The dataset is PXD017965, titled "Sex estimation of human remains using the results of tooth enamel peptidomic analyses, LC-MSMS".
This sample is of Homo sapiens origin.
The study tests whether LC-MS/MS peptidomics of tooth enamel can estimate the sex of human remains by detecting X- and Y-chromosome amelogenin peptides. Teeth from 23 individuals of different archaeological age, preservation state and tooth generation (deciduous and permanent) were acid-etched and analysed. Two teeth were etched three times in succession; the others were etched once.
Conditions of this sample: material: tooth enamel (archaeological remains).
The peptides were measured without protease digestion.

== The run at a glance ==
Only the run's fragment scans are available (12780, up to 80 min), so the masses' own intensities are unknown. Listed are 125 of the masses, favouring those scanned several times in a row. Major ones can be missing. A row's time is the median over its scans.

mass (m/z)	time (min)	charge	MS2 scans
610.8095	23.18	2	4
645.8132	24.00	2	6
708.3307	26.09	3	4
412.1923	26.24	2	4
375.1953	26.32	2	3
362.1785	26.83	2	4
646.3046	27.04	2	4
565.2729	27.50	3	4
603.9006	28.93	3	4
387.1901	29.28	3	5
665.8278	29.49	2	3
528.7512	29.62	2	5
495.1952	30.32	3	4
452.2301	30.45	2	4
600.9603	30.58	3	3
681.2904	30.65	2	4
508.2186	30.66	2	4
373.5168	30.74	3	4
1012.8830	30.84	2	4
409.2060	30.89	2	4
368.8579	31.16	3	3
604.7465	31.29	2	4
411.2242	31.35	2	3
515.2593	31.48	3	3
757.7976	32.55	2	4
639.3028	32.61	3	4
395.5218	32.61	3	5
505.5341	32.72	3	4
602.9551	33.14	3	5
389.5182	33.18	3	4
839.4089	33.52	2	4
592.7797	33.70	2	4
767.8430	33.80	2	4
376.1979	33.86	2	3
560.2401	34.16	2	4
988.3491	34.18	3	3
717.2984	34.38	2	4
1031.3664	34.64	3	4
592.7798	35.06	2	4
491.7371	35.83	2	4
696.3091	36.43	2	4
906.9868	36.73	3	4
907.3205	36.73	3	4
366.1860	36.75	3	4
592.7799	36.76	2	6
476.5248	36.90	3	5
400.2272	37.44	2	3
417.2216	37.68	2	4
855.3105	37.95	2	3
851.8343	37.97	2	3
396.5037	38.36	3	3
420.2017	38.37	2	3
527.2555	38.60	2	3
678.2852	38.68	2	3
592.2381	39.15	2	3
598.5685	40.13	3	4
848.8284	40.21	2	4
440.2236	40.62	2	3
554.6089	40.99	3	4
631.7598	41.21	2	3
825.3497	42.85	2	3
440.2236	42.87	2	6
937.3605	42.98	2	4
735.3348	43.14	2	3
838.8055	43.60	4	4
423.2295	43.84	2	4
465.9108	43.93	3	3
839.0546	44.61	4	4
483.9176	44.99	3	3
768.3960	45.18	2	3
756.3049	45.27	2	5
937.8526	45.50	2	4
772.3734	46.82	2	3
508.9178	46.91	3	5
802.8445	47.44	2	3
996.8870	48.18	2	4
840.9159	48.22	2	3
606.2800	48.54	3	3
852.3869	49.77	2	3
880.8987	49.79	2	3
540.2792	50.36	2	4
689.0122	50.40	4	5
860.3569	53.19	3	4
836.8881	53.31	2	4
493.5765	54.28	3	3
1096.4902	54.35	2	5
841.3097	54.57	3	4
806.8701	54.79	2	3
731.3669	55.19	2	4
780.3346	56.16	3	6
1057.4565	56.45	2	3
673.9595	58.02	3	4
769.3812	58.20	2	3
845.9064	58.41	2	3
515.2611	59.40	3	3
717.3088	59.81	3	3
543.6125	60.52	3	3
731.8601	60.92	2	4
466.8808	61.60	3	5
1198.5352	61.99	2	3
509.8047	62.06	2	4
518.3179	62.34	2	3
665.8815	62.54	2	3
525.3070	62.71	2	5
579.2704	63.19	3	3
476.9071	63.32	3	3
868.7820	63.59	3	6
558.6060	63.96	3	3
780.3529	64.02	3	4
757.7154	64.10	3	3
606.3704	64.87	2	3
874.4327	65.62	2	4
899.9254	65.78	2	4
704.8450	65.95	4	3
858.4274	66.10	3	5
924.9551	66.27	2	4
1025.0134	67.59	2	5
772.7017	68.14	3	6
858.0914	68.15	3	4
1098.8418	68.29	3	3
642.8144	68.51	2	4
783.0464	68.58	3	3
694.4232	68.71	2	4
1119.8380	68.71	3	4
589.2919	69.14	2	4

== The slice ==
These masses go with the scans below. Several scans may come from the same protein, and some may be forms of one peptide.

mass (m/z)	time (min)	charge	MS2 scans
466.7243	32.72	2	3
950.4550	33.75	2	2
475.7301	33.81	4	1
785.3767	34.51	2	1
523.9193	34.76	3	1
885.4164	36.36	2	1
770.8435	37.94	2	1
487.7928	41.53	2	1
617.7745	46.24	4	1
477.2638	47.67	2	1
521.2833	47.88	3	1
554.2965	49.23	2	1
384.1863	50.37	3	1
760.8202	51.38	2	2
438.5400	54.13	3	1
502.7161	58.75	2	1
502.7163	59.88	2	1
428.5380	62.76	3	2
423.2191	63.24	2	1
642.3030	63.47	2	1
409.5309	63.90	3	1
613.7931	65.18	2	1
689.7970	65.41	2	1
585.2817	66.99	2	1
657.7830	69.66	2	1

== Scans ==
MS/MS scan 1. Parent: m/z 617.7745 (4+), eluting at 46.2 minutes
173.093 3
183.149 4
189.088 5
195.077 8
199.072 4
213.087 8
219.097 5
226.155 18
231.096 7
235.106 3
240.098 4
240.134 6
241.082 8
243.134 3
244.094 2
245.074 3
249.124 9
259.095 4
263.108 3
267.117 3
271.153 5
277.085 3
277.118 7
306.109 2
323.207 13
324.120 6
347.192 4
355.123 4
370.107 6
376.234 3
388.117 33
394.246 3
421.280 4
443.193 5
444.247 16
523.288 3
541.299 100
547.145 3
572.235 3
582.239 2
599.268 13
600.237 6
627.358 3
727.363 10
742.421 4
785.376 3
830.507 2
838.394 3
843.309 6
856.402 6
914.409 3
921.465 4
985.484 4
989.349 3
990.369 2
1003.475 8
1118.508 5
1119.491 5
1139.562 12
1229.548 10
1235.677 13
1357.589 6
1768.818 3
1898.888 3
Best match: EEM(ox)FEQDFEKPKEEDPPKAE, probability 90%
From: Enamelin (ENAM, Q9NRM1)
Assignments: 541.299 = y5, 388.117 = b3-18, 226.155 = int. KP, 444.247 = y4, 323.207 = int. PPK, 599.268 = int. PKEED, 1139.562 = y10, 249.124 = int. FE-28, 241.082 = b2-18, 213.087 = int. DP, 231.096 = a2, 277.118 = int. FE, 219.097 = y2, 271.153 = y5(2+), 259.095 = b2, 347.192 = y3, 1768.818 = y15-18, 914.409 = y8, 523.288 = y5-18, 277.085 = int. EM(ox), 785.376 = y7, 394.246 = int. PPKA, 1898.888 = y16-17, 244.094 = int. QD

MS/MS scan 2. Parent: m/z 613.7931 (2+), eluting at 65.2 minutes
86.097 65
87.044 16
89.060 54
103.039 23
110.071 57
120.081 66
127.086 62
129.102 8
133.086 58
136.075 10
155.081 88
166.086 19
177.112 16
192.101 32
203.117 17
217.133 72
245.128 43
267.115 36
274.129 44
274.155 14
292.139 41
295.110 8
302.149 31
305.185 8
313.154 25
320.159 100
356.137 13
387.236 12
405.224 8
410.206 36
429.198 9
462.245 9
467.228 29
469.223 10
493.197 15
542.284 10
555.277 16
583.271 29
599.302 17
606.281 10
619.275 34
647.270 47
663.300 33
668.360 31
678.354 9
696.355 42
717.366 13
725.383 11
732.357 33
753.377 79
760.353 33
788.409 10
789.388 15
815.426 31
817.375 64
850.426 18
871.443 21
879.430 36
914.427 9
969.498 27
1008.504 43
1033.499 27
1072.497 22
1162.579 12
Best match: GPHM(ox)AHLGPFF, probability 99%
From: Enamelin (ENAM, Q9NRM1)
Assignments: 155.081 = b2, 753.377 = b8-64, 120.081 = Imm-F, 86.097 = Imm-L/I, 817.375 = b8, 127.086 = a2, 110.071 = Imm-H, 647.270 = b6, 274.129 = b3-18, 1008.504 = y9-64, 696.355 = b7-64, 292.139 = b3, 410.206 = y3, 619.275 = a6, 760.353 = b7, 732.357 = a7, 302.149 = int. GPF, 467.228 = y4, 583.271 = b6-64, 313.154 = y2, 1072.497 = y9, 871.443 = y8-64, 166.086 = y1, 850.426 = b9-64, 493.197 = int. HM(ox)AH, 717.366 = y6, 356.137 = int. HM(ox)A, 788.409 = y7, 469.223 = int. M(ox)AHL, 914.427 = b9, 405.224 = int. HLGP

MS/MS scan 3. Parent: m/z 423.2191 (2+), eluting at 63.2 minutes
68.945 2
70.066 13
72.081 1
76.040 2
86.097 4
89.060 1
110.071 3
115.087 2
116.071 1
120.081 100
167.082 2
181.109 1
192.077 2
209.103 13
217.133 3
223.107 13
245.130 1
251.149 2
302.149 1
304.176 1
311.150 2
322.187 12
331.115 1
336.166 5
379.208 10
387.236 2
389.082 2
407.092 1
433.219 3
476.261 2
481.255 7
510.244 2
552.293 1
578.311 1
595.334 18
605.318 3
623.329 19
Best match: AHLGPFFG, probability 99%
From: Enamelin (ENAM, Q9NRM1)
Assignments: 120.081 = Imm-F, 623.329 = b6, 595.334 = a6, 209.103 = b2, 70.066 = Imm-P, 223.107 = y2, 322.187 = b3, 379.208 = b4, 86.097 = Imm-L/I, 110.071 = Imm-H, 217.133 = int. PF-28, 605.318 = b6-18, 476.261 = b5, 76.040 = y1, 251.149 = int. HL, 304.176 = b3-18, 245.130 = int. PF, 302.149 = int. GPF, 181.109 = a2

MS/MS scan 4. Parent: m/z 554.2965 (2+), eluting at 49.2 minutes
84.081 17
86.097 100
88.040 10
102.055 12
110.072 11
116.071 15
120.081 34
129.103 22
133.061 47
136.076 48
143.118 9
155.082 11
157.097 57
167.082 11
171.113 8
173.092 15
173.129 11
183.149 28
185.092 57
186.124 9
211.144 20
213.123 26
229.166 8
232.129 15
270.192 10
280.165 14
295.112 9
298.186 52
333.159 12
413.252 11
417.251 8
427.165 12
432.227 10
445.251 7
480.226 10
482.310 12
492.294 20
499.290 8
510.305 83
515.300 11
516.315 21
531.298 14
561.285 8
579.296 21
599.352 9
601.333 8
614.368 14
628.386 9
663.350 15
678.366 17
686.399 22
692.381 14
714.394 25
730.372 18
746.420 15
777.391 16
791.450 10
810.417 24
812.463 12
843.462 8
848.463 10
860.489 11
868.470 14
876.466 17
Best match: SPLFM(ox)GKVVN, probability 99%
From: Alpha-1-antitrypsin (SERPINA1, P01009)
Assignments: 86.097 = Imm-L/I, 157.097 = a2, 185.092 = b2, 133.061 = y1, 120.081 = Imm-F, 810.417 = y7, 516.315 = y5, 84.081 = Imm-K-17, 876.466 = b8, 777.391 = b7, 746.420 = y7-64, 232.129 = y2, 663.350 = y6, 280.165 = b3-18, 333.159 = int. M(ox)GK, 812.463 = b8-64, 167.082 = b2-18, 432.227 = int. M(ox)GKV, 480.226 = int. FM(ox)GK, 599.352 = y6-64, 499.290 = y5-17

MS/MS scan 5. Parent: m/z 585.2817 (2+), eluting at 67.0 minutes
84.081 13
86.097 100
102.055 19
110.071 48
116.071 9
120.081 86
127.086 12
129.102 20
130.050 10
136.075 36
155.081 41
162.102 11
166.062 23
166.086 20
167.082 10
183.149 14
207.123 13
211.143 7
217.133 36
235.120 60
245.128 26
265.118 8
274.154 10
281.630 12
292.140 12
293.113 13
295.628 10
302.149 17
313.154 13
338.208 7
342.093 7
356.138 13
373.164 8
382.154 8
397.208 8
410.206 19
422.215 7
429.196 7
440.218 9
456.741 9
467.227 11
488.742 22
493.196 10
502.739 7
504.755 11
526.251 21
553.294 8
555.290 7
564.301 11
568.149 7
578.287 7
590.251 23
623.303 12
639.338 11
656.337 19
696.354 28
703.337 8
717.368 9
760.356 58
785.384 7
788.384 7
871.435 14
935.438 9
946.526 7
Compared with scan 2, the neutral mass is about 57.02 Da lighter. Recurring here: scan 2's y1, y2, y3, y4 and y6. Moved by the same mass: that scan's b3 to 235.120 (b2 here), b6 to 590.251 (b5 here), b7 to 703.337 (b6 here), b8 to 760.356 (b7 here).
Best match: PHM(ox)AHLGPFF, probability 99%
From: Enamelin (ENAM, Q9NRM1)
Assignments: 86.097 = Imm-L/I, 120.081 = Imm-F, 235.120 = b2, 760.356 = b7, 110.071 = Imm-H, 155.081 = int. GP, 217.133 = int. PF-28, 696.354 = b7-64, 245.128 = int. PF, 590.251 = b5, 526.251 = b5-64, 166.086 = y1, 410.206 = y3, 302.149 = int. GPF, 313.154 = y2, 207.123 = a2, 356.138 = int. HM(ox)A, 127.086 = int. GP-28, 467.227 = y4, 639.338 = b6-64, 493.196 = int. HM(ox)AH, 295.628 = b5(2+), 935.438 = y8, 717.368 = y6, 703.337 = b6, 382.154 = b3, 502.739 = b9(2+)

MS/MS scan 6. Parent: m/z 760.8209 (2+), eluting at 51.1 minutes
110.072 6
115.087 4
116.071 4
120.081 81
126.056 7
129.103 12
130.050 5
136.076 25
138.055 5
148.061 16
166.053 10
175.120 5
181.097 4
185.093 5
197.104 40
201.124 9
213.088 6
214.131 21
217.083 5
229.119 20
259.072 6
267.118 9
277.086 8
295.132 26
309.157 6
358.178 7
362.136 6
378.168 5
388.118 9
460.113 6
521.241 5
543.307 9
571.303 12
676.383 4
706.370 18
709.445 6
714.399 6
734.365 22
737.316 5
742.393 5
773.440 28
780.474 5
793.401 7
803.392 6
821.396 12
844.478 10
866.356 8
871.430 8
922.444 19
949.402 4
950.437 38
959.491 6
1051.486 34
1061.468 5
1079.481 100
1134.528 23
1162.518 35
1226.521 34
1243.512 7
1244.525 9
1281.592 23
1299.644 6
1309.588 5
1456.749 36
Best match: GRPPYYSEEM(ox)FE, probability 99%
From: Enamelin (ENAM, Q9NRM1)
Assignments: 1079.481 = b9, 120.081 = Imm-F, 197.104 = b2-17, 950.437 = b8, 1162.518 = b10-64, 1226.521 = b10, 1051.486 = a9, 295.132 = y2, 136.076 = Imm-Y, 734.365 = b6, 214.131 = b2, 922.444 = a8, 706.370 = a6, 148.061 = y1, 571.303 = b5, 821.396 = b7, 1244.525 = y10-64 isotope, 543.307 = a5, 277.086 = int. EM(ox), 358.178 = int. PPY, 1243.512 = y10-64, 793.401 = a7, 803.392 = b7-18, 1309.588 = b11-64, 130.050 = y1-18, 217.083 = int. SE, 1061.468 = b9-18, 521.241 = int. PPYY, 737.316 = int. PPYYSE, 378.168 = y3-64

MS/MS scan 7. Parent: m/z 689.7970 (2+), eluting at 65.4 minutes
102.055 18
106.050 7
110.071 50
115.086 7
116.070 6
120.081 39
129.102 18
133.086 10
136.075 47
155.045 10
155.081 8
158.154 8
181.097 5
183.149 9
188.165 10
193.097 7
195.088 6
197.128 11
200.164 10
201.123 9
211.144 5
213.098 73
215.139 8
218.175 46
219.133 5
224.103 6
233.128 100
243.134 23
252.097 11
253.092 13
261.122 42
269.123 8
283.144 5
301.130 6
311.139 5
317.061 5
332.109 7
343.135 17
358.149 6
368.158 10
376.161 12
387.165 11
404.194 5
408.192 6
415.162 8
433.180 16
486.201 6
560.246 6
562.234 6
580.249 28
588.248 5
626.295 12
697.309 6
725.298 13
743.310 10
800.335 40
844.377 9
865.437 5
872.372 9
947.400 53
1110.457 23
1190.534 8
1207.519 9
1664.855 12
Best match: GNPYFGYFGYHG, probability 99%
From: Enamelin (ENAM, Q9NRM1)
Assignments: 233.128 = int. PY-28, 213.098 = y2, 947.400 = y8, 110.071 = Imm-H, 136.075 = Imm-Y, 261.122 = int. PY, 800.335 = y7, 120.081 = Imm-F, 580.249 = y5, 1110.457 = y9, 433.180 = y4, 376.161 = y3, 252.097 = b3-17, 743.310 = y6, 368.158 = int. YFG, 155.045 = b2-17, 1207.519 = y10, 269.123 = b3, 415.162 = b4-17, 301.130 = int. YH, 562.234 = b5-17, 195.088 = y2-18, 358.149 = y3-18, 408.192 = int. PYF, 283.144 = int. YF-28, 311.139 = int. YF

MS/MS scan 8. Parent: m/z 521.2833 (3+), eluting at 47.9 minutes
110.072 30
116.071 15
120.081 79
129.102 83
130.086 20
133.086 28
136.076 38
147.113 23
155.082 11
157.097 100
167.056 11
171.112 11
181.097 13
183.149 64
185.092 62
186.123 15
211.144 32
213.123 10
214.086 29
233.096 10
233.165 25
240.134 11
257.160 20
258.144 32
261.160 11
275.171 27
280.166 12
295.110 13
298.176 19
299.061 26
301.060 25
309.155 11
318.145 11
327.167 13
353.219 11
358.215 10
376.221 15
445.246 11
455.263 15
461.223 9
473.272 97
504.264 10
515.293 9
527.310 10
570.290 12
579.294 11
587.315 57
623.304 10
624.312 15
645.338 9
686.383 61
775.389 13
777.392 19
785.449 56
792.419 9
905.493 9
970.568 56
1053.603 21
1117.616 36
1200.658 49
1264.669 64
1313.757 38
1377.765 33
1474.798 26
Relative to scan 4, the neutral mass is about 454.25 Da heavier. The peaks in common include scan 4's b2 and b7. Moved by the same mass: that scan's y1 to 587.315 (y5 here), y2 to 686.383 (y6 here), y5 to 970.568 (y9 here), y7 to 1264.669 (y11 here).
Best match: SPLFM(ox)GKVVNPTQK, probability 99%
From: Alpha-1-antitrypsin (SERPINA1, P01009)
Assignments: 157.097 = a2, 473.272 = y4, 129.102 = y1-18, 120.081 = Imm-F, 183.149 = int. PL-28, 1264.669 = y11, 185.092 = b2, 686.383 = y6, 587.315 = y5, 785.449 = y7, 970.568 = y9, 1313.757 = y12-64, 1377.765 = y12, 258.144 = y2-17, 211.144 = int. PL, 275.171 = y2, 1474.798 = y13, 233.165 = int. LF-28, 147.113 = y1, 1053.603 = y10-64, 257.160 = y2-18, 130.086 = y1-17, 777.392 = b7, 298.176 = b3, 376.221 = y3, 455.263 = y4-18, 186.123 = int. GK, 295.110 = int. FM(ox), 327.167 = int. PTQ, 280.166 = b3-18, 570.290 = y5-17, 445.246 = b4, 261.160 = int. LF, 309.155 = int. PTQ-18, 358.215 = int. PLF

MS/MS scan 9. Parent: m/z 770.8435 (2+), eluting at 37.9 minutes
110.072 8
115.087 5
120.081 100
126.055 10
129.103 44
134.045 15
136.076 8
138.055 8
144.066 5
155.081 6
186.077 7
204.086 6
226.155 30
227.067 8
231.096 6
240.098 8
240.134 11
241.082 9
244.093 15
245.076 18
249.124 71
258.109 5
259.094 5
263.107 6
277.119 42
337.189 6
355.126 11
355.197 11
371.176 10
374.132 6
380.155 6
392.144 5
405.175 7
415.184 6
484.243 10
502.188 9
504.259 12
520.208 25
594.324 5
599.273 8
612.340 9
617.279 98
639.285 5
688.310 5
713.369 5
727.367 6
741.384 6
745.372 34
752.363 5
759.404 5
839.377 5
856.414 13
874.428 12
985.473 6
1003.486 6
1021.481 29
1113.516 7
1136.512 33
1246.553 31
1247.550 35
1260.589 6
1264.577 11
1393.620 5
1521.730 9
Best match: FEQDFEKPKEED, probability 99%
From: Enamelin (ENAM, Q9NRM1)
Assignments: 120.081 = Imm-F, 617.279 = y5, 249.124 = a2, 277.119 = b2, 1247.550 = y10-17, 745.372 = y6, 1136.512 = y9, 1246.553 = y10-18, 226.155 = int. KP, 1021.481 = b8, 520.208 = b4, 245.076 = y2-18, 244.093 = int. QD, 134.045 = y1, 856.414 = y7-18, 874.428 = y7, 355.197 = int. EKP, 1264.577 = y10, 484.243 = int. PKEE, 241.082 = int. EE-18, 502.188 = b4-18, 240.098 = int. EQ-18, 599.273 = y5-18, 405.175 = b3, 1003.486 = y8-18, 1260.589 = b10-18, 231.096 = int. EE-28, 727.367 = y6-18, 337.189 = int. EKP-18, 392.144 = int. DFE, 258.109 = int. EQ, 259.094 = int. EE, 1393.620 = y11, 688.310 = y11-18(2+)

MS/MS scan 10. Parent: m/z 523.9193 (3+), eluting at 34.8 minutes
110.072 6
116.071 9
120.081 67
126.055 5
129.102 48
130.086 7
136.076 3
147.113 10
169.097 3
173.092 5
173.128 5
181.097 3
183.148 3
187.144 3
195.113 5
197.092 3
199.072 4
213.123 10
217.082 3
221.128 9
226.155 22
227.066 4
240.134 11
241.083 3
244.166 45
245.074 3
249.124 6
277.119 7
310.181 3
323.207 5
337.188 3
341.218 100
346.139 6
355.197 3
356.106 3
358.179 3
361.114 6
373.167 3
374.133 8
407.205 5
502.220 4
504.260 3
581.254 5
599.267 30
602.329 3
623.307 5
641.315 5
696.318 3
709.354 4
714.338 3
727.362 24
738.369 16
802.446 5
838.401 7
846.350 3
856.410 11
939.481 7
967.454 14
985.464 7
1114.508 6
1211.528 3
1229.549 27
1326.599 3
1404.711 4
Best match: (pyro)-QDFEKPKEEDPPK, probability 99%
From: Enamelin (ENAM, Q9NRM1)
Assignments: 341.218 = y3, 120.081 = Imm-F, 129.102 = y1-18, 244.166 = y2, 599.267 = int. PKEED, 1229.549 = b10, 226.155 = y2-18, 967.454 = b8-18, 856.410 = b7, 147.113 = y1, 374.133 = b3, 838.401 = b7-18, 277.119 = int. FE, 939.481 = y8, 985.464 = b8, 130.086 = y1-17, 1114.508 = b9, 249.124 = int. FE-28, 346.139 = a3, 195.113 = int. PP, 323.207 = y3-18, 227.066 = b2, 199.072 = a2, 1211.528 = b10-18, 696.318 = y6-18, 1326.599 = b11, 355.197 = int. EKP, 714.338 = y6, 337.188 = int. EKP-18

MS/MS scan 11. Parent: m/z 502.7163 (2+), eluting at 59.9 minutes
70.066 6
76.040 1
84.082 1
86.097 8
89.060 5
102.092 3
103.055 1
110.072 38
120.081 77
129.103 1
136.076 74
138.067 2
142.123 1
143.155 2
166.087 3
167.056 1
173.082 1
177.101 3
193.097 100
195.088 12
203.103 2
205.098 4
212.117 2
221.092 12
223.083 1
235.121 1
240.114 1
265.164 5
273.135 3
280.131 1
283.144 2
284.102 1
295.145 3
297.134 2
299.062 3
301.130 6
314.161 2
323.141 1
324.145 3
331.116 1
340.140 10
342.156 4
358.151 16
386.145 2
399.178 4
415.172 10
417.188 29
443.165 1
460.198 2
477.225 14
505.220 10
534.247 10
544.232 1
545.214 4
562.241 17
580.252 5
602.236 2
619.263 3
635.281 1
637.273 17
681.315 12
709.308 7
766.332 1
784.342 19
Best match: GYFGYHGFG, probability 99%
From: Enamelin (ENAM, Q9NRM1)
Assignments: 193.097 = a2, 120.081 = Imm-F, 136.076 = Imm-Y, 110.072 = Imm-H, 417.188 = y4, 784.342 = y7, 637.273 = y6, 358.151 = int. GYH, 195.088 = int. HG, 221.092 = b2, 415.172 = int. GYHG, 505.220 = int. FGYH, 301.130 = int. YH, 580.252 = y5, 342.156 = int. HGF, 205.098 = y2-18, 399.178 = y4-18, 273.135 = int. YH-28, 76.040 = y1, 280.131 = y3

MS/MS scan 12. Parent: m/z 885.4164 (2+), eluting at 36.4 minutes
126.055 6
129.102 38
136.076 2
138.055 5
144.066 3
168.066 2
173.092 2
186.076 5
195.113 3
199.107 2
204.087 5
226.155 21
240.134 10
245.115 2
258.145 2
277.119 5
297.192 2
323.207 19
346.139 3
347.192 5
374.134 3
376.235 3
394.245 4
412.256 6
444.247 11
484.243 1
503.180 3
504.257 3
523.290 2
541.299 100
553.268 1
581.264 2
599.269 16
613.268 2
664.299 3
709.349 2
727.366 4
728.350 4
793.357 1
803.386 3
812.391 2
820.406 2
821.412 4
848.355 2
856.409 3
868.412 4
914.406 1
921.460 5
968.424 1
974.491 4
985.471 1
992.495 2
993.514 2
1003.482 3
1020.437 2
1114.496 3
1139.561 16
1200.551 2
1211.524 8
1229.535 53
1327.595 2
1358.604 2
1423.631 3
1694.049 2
Compared with scan 10, this peptide measures about 200.08 Da heavier. The peaks in common include that scan's b3, b7, b8, b9 and b10. Moved by the same mass: scan 10's y1 to 347.192 (y3 here), y2 to 444.247 (y4 here), y3 to 541.299 (y5 here), y6 to 914.406 (y8 here), y8 to 1139.561 (y10 here).
Best match: (pyro)-QDFEKPKEEDPPKAE, probability 99%
From: Enamelin (ENAM, Q9NRM1)
Assignments: 541.299 = y5, 1229.535 = b10, 226.155 = int. KP, 323.207 = int. PPK, 599.269 = int. PKEED, 1139.561 = y10, 444.247 = y4, 240.134 = int. EK-18, 1211.524 = b10-18, 277.119 = int. FE, 347.192 = y3, 394.245 = int. PPKA, 374.134 = b3, 803.386 = b14-17(2+), 1423.631 = b12, 503.180 = b4, 346.139 = a3, 1114.496 = b9, 856.409 = b7, 195.113 = int. PP, 297.192 = int. PKA, 523.290 = y5-18, 613.268 = b5-18, 258.145 = int. EK, 484.243 = int. PKEE, 968.424 = b8-17, 985.471 = b8, 914.406 = y8

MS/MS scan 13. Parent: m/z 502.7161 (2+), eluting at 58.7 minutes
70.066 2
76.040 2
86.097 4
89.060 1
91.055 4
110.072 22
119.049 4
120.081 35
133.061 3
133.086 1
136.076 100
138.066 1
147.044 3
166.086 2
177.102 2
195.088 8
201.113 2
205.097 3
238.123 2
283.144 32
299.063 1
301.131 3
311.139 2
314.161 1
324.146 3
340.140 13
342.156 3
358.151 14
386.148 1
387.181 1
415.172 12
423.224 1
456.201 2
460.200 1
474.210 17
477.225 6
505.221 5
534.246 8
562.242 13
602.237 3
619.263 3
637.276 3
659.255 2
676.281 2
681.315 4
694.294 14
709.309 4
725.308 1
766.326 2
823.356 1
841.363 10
Best match: YFGYHGFGG, probability 99%
From: Enamelin (ENAM, Q9NRM1)
Assignments: 136.076 = Imm-Y, 120.081 = Imm-F, 283.144 = a2, 110.072 = Imm-H, 474.210 = y5, 694.294 = y7, 358.151 = int. GYH, 415.172 = int. GYHG, 841.363 = y8, 195.088 = int. HG, 505.221 = int. FGYH, 205.097 = int. FG, 133.061 = y2, 342.156 = int. HGF, 637.276 = y6, 301.131 = int. YH, 456.201 = b8-18(2+), 311.139 = b2, 76.040 = y1, 177.102 = int. FG-28, 725.308 = b6

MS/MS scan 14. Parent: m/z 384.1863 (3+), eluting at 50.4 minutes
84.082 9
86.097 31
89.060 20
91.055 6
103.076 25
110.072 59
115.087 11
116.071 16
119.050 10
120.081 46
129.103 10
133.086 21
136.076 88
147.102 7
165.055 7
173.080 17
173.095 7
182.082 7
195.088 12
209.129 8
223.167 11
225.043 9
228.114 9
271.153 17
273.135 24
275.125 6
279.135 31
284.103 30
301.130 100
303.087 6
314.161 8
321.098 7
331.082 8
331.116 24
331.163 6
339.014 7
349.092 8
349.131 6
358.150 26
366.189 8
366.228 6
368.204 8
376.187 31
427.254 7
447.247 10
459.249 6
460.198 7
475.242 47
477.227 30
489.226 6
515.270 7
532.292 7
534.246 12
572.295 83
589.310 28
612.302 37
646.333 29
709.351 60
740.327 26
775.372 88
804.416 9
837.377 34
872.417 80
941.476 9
Best match: YHGFGGRPPY, probability 99%
From: Enamelin (ENAM, Q9NRM1)
Assignments: 301.130 = b2, 775.372 = b7, 136.076 = Imm-Y, 872.417 = b8, 110.072 = Imm-H, 120.081 = Imm-F, 376.187 = y3, 279.135 = y2, 646.333 = y6, 589.310 = y5, 358.150 = b3, 273.135 = a2, 271.153 = int. GGR, 195.088 = int. HG, 368.204 = int. GGRP, 182.082 = y1, 532.292 = y4

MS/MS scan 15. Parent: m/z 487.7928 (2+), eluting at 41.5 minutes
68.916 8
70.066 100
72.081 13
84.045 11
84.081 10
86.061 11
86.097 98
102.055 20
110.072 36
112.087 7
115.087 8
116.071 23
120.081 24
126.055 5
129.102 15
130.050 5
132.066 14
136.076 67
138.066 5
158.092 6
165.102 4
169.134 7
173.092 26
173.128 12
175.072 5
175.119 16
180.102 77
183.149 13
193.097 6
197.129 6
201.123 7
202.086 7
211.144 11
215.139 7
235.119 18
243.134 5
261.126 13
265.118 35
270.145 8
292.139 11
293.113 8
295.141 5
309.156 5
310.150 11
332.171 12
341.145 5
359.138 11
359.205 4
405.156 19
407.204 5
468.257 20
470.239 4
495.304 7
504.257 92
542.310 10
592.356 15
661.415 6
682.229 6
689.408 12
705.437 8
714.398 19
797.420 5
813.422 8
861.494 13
Best match: IPQRLPPPG, probability 90%
From: Enamelin (ENAM, Q9NRM1)
Assignments: 70.066 = Imm-P, 86.097 = Imm-L/I, 173.092 = y2, 592.356 = int. PQRLP, 861.494 = y8, 183.149 = a2, 689.408 = int. PQRLPP, 211.144 = b2, 84.045 = Imm-Q-17, 705.437 = b6, 270.145 = y3, 495.304 = b4, 112.087 = Imm-R-17

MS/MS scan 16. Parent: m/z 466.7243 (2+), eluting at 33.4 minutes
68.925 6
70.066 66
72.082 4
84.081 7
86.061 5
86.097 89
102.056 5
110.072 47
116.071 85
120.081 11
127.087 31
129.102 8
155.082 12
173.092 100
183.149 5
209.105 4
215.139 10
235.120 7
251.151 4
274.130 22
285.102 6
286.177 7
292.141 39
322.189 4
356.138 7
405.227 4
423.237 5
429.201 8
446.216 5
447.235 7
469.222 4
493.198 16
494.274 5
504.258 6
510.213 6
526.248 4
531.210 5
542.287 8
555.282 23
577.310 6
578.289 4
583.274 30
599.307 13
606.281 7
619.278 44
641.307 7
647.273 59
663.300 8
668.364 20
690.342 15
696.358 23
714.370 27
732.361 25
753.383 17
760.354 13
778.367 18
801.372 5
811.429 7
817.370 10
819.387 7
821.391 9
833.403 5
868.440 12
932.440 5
Relative to scan 2, the neutral mass is about 294.14 Da lighter. The peaks in common include scan 2's b2, b3, b6, b7 and b8. Moved by the same mass: that scan's y3 to 116.071 (y1 here), y4 to 173.092 (y2 here), y6 to 423.237 (y4 here), y7 to 494.274 (y5 here), y9 to 778.367 (y7 here).
Best match: GPHM(ox)AHLGP, probability 99%
From: Enamelin (ENAM, Q9NRM1)
Assignments: 173.092 = y2, 86.097 = Imm-L/I, 116.071 = y1, 70.066 = Imm-P, 647.273 = b6, 110.072 = Imm-H, 619.278 = a6, 292.141 = b3, 127.087 = a2, 583.274 = b6-64, 714.370 = y7-64, 732.361 = a7, 696.358 = b7-64, 274.130 = b3-18, 778.367 = y7, 753.383 = b8-64, 493.198 = int. HM(ox)AH, 760.354 = b7, 155.082 = b2, 817.370 = b8, 235.120 = int. PH, 356.138 = int. HM(ox)A, 641.307 = y6, 286.177 = y3, 577.310 = y6-64, 285.102 = int. HM(ox), 510.213 = b5, 423.237 = y4, 494.274 = y5, 932.440 = p, 446.216 = b5-64, 251.151 = int. HL, 209.105 = int. AH, 469.222 = int. M(ox)AHL, 405.227 = y4-18, 322.189 = int. AHL

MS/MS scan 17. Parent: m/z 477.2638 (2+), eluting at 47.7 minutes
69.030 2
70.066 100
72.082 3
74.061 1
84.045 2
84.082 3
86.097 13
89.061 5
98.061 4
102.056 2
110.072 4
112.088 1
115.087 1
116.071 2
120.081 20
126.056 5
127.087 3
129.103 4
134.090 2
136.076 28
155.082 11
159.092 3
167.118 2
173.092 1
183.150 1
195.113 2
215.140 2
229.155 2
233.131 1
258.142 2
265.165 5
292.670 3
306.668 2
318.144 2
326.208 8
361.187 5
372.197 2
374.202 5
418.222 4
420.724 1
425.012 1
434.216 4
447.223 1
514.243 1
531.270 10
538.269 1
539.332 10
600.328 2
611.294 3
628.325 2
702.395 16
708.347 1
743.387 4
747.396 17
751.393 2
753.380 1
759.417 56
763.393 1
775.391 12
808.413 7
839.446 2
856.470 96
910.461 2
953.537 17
Best match: PPGYGRPPI, probability 99%
From: Enamelin (ENAM, Q9NRM1)
Assignments: 70.066 = Imm-P, 856.470 = y8, 759.417 = y7, 136.076 = Imm-Y, 702.395 = y6, 86.097 = Imm-L/I, 155.082 = int. PG, 531.270 = int. PGYGR, 539.332 = y5, 326.208 = y3, 434.216 = int. GYGR, 611.294 = b6-17, 127.087 = int. PG-28, 195.113 = b2, 229.155 = y2, 628.325 = b6, 600.328 = a6, 839.446 = y8-17, 167.118 = a2, 318.144 = int. PGY, 708.347 = b7-17, 112.088 = Imm-R-17

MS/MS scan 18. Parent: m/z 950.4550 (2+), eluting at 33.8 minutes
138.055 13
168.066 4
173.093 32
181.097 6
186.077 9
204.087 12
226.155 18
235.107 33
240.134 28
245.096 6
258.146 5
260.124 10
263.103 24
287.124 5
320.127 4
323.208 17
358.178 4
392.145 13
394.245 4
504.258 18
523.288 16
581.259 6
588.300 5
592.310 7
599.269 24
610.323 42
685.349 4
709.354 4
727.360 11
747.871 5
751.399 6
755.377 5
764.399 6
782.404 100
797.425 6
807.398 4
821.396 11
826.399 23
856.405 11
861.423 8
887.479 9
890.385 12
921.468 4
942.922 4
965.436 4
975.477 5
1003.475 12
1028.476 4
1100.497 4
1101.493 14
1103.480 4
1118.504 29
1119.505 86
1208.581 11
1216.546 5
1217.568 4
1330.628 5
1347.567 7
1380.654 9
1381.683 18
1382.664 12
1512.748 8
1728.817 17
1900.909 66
Best match: DFEKPKEEDPPKAESPG, probability 99%
From: Enamelin (ENAM, Q9NRM1)
Assignments: 782.404 = y8, 610.323 = int. PPKAES, 235.107 = a2, 173.093 = y2, 1118.504 = b9, 599.269 = b10-18(2+), 263.103 = b2, 323.208 = int. PPK, 523.288 = int. PPKAE, 392.145 = b3, 1003.475 = b8, 260.124 = y3, 1380.654 = y13, 245.096 = b2-18, 764.399 = y8-18, 588.300 = y6, 975.477 = a8, 1100.497 = b9-18, 394.245 = int. PPKA, 685.349 = y7

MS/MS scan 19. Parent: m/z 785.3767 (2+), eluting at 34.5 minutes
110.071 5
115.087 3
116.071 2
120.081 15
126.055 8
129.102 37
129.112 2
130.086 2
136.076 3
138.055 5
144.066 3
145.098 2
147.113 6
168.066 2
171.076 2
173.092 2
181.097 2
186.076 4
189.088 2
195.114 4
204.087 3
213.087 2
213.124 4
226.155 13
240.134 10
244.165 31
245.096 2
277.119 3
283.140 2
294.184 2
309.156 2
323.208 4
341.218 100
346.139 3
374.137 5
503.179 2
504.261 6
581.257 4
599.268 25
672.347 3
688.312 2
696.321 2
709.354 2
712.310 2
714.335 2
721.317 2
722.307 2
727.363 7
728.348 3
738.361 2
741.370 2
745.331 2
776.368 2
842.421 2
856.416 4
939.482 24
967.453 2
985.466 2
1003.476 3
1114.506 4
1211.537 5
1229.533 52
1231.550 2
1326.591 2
Same neutral mass as scan 10, at another charge and at about the same time. Recurring here: that scan's b9, b10, b11, y1, y2, y3, y6 and y8.
Best match: (pyro)-QDFEKPKEEDPPK, probability 99%
From: Enamelin (ENAM, Q9NRM1)
Assignments: 341.218 = y3, 1229.533 = b10, 129.102 = y1-18, 244.165 = y2, 599.268 = int. PKEED, 939.482 = y8, 120.081 = Imm-F, 226.155 = y2-18, 147.113 = y1, 374.137 = b3, 1211.537 = b10-18, 323.208 = y3-18, 195.114 = int. PP, 1114.506 = b9, 856.416 = b7, 277.119 = int. FE, 672.347 = y11(2+), 346.139 = a3, 967.453 = b8-18, 696.321 = y6-18, 985.466 = b8, 503.179 = b4, 1326.591 = b11, 714.335 = y6, 776.368 = p-18(2+), 712.310 = b12(2+), 213.087 = int. DP, 842.421 = y7, 130.086 = y1-17

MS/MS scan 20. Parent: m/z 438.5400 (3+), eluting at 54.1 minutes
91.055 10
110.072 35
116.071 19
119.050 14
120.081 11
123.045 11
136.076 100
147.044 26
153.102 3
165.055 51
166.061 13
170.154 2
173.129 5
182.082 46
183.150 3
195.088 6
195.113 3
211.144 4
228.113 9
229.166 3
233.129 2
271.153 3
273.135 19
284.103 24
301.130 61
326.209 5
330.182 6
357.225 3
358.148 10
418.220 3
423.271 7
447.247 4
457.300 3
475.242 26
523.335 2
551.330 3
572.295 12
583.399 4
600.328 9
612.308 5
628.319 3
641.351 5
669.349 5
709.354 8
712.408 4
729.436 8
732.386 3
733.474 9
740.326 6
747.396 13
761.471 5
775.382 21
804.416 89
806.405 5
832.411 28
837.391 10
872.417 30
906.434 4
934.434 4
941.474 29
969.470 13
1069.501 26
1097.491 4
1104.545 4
Relative to scan 14, the neutral mass is about 163.06 Da heavier. The peaks in common include that scan's b2, b3, b8 and y1.
Best match: YHGFGGRPPYY, probability 98%
From: Enamelin (ENAM, Q9NRM1)
Assignments: 136.076 = Imm-Y, 301.130 = b2, 182.082 = y1, 110.072 = Imm-H, 872.417 = b8, 941.474 = a9, 273.135 = a2, 969.470 = b9, 120.081 = Imm-F, 358.148 = b3, 418.220 = int. FGGR, 271.153 = int. GGR

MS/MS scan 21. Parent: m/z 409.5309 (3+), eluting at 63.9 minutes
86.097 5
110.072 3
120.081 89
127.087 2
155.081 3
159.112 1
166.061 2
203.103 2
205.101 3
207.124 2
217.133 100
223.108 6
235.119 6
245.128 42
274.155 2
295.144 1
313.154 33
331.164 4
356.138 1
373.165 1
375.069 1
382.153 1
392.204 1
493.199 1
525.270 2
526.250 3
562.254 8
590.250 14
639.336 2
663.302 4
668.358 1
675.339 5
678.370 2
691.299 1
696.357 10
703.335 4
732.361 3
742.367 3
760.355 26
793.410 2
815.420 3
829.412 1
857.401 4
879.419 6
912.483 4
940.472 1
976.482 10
Relative to scan 5, this peptide measures about 57.02 Da heavier. The peaks in common include scan 5's b2, b3, b5, b6 and b7. Moved by the same mass: that scan's y1 to 223.108 (y2 here).
Best match: PHM(ox)AHLGPFFG, probability 99%
From: Enamelin (ENAM, Q9NRM1)
Assignments: 120.081 = Imm-F, 760.355 = b7, 590.250 = b5, 696.357 = b7-64, 562.254 = a5, 235.119 = b2, 223.108 = y2, 86.097 = Imm-L/I, 675.339 = a6, 857.401 = b8, 703.335 = b6, 110.072 = Imm-H, 526.250 = b5-64, 732.361 = a7, 639.336 = b6-64, 793.410 = b8-64, 207.124 = a2, 493.199 = int. HM(ox)AH, 829.412 = a8, 356.138 = int. HM(ox)A, 382.153 = b3, 940.472 = b9-64

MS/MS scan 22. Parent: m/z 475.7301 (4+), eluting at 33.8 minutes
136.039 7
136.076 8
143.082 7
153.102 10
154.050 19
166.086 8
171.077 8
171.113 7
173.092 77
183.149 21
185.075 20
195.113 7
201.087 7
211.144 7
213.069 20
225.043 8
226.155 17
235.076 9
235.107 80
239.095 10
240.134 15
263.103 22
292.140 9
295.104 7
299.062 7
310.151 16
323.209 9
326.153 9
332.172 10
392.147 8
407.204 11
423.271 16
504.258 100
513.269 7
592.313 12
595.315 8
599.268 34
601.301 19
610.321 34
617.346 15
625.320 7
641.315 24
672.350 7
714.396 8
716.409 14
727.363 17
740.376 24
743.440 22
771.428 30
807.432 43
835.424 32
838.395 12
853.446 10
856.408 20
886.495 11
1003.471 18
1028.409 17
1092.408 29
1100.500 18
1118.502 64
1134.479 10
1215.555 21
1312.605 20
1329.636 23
The same neutral mass as scan 18, at another charge and at about the same time. Shared peaks include that scan's b2, b3, b8, b9 and y2.
Best match: DFEKPKEEDPPKAESPG, probability 90%
From: Enamelin (ENAM, Q9NRM1)
Assignments: 235.107 = a2, 173.092 = y2, 1118.502 = b9, 599.268 = b10-18(2+), 610.321 = int. PPKAES, 263.103 = b2, 1215.555 = b10, 1312.605 = b11, 1100.500 = b9-18, 1003.471 = b8, 323.209 = int. PPK, 392.147 = b3, 513.269 = int. PKAES

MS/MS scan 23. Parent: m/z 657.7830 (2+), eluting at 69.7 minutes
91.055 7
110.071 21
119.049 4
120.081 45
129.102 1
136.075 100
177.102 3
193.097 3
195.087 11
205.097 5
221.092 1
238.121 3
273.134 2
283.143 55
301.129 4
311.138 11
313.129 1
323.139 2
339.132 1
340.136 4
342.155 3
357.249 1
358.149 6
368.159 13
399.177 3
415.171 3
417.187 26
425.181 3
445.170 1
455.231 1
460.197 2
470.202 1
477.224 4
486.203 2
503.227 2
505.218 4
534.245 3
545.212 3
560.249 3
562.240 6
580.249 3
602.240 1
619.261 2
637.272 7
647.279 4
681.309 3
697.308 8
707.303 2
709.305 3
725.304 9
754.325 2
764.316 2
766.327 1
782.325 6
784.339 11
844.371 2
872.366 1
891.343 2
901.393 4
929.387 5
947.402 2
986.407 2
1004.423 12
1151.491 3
Relative to scan 11, this peptide measures about 310.13 Da heavier. Recurring here: that scan's y4, y5, y6 and y7.
Best match: YFGYFGYHGFG, probability 99%
From: Enamelin (ENAM, Q9NRM1)
Assignments: 136.075 = Imm-Y, 283.143 = a2, 120.081 = Imm-F, 417.187 = y4, 110.071 = Imm-H, 368.159 = b3, 1004.423 = y9, 311.138 = b2, 195.087 = int. HG, 784.339 = y7, 637.272 = y6, 358.149 = int. GYH, 205.097 = y2-18, 505.218 = int. FGYH, 301.129 = int. YH, 193.097 = int. GY-28, 342.155 = int. HGF, 1151.491 = y10, 415.171 = int. GYHG, 399.177 = y4-18, 580.249 = y5, 425.181 = int. GYFG, 947.402 = y8, 273.134 = int. YH-28, 221.092 = int. GY

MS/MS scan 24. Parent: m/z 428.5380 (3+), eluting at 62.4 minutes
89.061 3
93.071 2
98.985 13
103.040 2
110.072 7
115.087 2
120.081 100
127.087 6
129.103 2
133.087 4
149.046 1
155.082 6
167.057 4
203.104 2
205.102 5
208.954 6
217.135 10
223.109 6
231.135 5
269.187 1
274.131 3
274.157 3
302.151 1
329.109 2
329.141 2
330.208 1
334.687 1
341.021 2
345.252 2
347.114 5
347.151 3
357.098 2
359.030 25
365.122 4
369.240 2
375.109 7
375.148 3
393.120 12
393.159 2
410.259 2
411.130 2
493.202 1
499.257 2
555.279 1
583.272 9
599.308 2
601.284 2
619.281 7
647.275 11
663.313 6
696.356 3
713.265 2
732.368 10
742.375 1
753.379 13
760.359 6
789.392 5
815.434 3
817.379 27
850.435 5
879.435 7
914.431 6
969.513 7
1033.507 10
Relative to scan 2, the neutral mass is about 57.02 Da heavier. Recurring here: scan 2's b2, b6, b7, b8 and b9. Moved by the same mass: that scan's y1 to 223.109 (y2 here).
Best match: GPHM(ox)AHLGPFFG, probability 98%
From: Enamelin (ENAM, Q9NRM1)
Assignments: 120.081 = Imm-F, 817.379 = b8, 753.379 = b8-64, 647.275 = b6, 732.368 = a7, 583.272 = b6-64, 110.072 = Imm-H, 619.281 = a6, 914.431 = b9, 760.359 = b7, 223.109 = y2, 155.082 = b2, 127.087 = a2, 850.435 = b9-64, 696.356 = b7-64, 274.131 = b3-18, 493.202 = int. HM(ox)AH, 302.151 = int. GPF

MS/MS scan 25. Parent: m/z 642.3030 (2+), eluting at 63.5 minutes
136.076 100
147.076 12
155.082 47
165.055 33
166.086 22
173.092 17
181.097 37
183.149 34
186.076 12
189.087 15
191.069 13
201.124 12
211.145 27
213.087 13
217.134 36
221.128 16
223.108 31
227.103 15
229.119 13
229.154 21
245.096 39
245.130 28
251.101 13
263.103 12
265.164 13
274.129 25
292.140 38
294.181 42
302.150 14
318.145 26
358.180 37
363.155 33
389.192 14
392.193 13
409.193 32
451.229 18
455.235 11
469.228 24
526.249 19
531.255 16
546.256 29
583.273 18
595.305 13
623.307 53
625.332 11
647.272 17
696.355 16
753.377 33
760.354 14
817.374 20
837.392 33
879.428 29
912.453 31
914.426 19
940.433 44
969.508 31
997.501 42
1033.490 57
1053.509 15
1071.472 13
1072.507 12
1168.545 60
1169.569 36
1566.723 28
The same neutral mass as scan 24, at another charge. Shared peaks include that scan's b2, b6, b7, b8, b9 and y2.
Best match: GPHM(ox)AHLGPFFG, probability 99%
From: Enamelin (ENAM, Q9NRM1)
Assignments: 155.082 = b2, 997.501 = b10-64, 292.140 = b3, 753.377 = b8-64, 409.193 = b8(2+), 223.108 = y2, 274.129 = b3-18, 817.374 = b8, 914.426 = b9, 583.273 = b6-64, 647.272 = b6, 531.255 = b10(2+), 696.355 = b7-64, 760.354 = b7

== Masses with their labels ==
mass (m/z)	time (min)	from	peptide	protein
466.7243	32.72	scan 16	GPHM(ox)AHLGP	ENAM
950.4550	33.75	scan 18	DFEKPKEEDPPKAESPG	ENAM
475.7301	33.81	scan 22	DFEKPKEEDPPKAESPG	ENAM
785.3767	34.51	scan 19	(pyro)-QDFEKPKEEDPPK	ENAM
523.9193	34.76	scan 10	(pyro)-QDFEKPKEEDPPK	ENAM
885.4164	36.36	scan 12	(pyro)-QDFEKPKEEDPPKAE	ENAM
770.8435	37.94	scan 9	FEQDFEKPKEED	ENAM
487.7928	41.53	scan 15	IPQRLPPPG	ENAM
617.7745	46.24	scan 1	EEM(ox)FEQDFEKPKEEDPPKAE	ENAM
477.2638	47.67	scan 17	PPGYGRPPI	ENAM
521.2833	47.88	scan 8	SPLFM(ox)GKVVNPTQK	SERPINA1
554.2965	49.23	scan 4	SPLFM(ox)GKVVN	SERPINA1
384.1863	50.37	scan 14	YHGFGGRPPY	ENAM
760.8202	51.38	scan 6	GRPPYYSEEM(ox)FE	ENAM
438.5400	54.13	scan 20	YHGFGGRPPYY	ENAM
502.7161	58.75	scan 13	YFGYHGFGG	ENAM
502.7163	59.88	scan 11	GYFGYHGFG	ENAM
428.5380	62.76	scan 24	GPHM(ox)AHLGPFFG	ENAM
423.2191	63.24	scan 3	AHLGPFFG	ENAM
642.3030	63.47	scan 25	GPHM(ox)AHLGPFFG	ENAM
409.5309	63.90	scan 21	PHM(ox)AHLGPFFG	ENAM
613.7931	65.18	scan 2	GPHM(ox)AHLGPFF	ENAM
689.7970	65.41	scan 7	GNPYFGYFGYHG	ENAM
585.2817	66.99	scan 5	PHM(ox)AHLGPFF	ENAM
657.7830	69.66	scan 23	YFGYFGYHGFG	ENAM

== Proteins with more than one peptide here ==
- Scans 1, 2, 3, 5, 6, 7, 9, 10, 11, 12, 13, 14, 15, 16, 17, 18, 19, 20, 21, 22, 23, 24 and 25: 20 peptides of Enamelin (ENAM, Q9NRM1). These scans cover residues 68-79, 176-190 and 196-239 of its 1142 residues.
- Scans 4 and 8: 2 peptides of Alpha-1-antitrypsin (SERPINA1, P01009). These scans cover residues 405-418 of its 418 residues.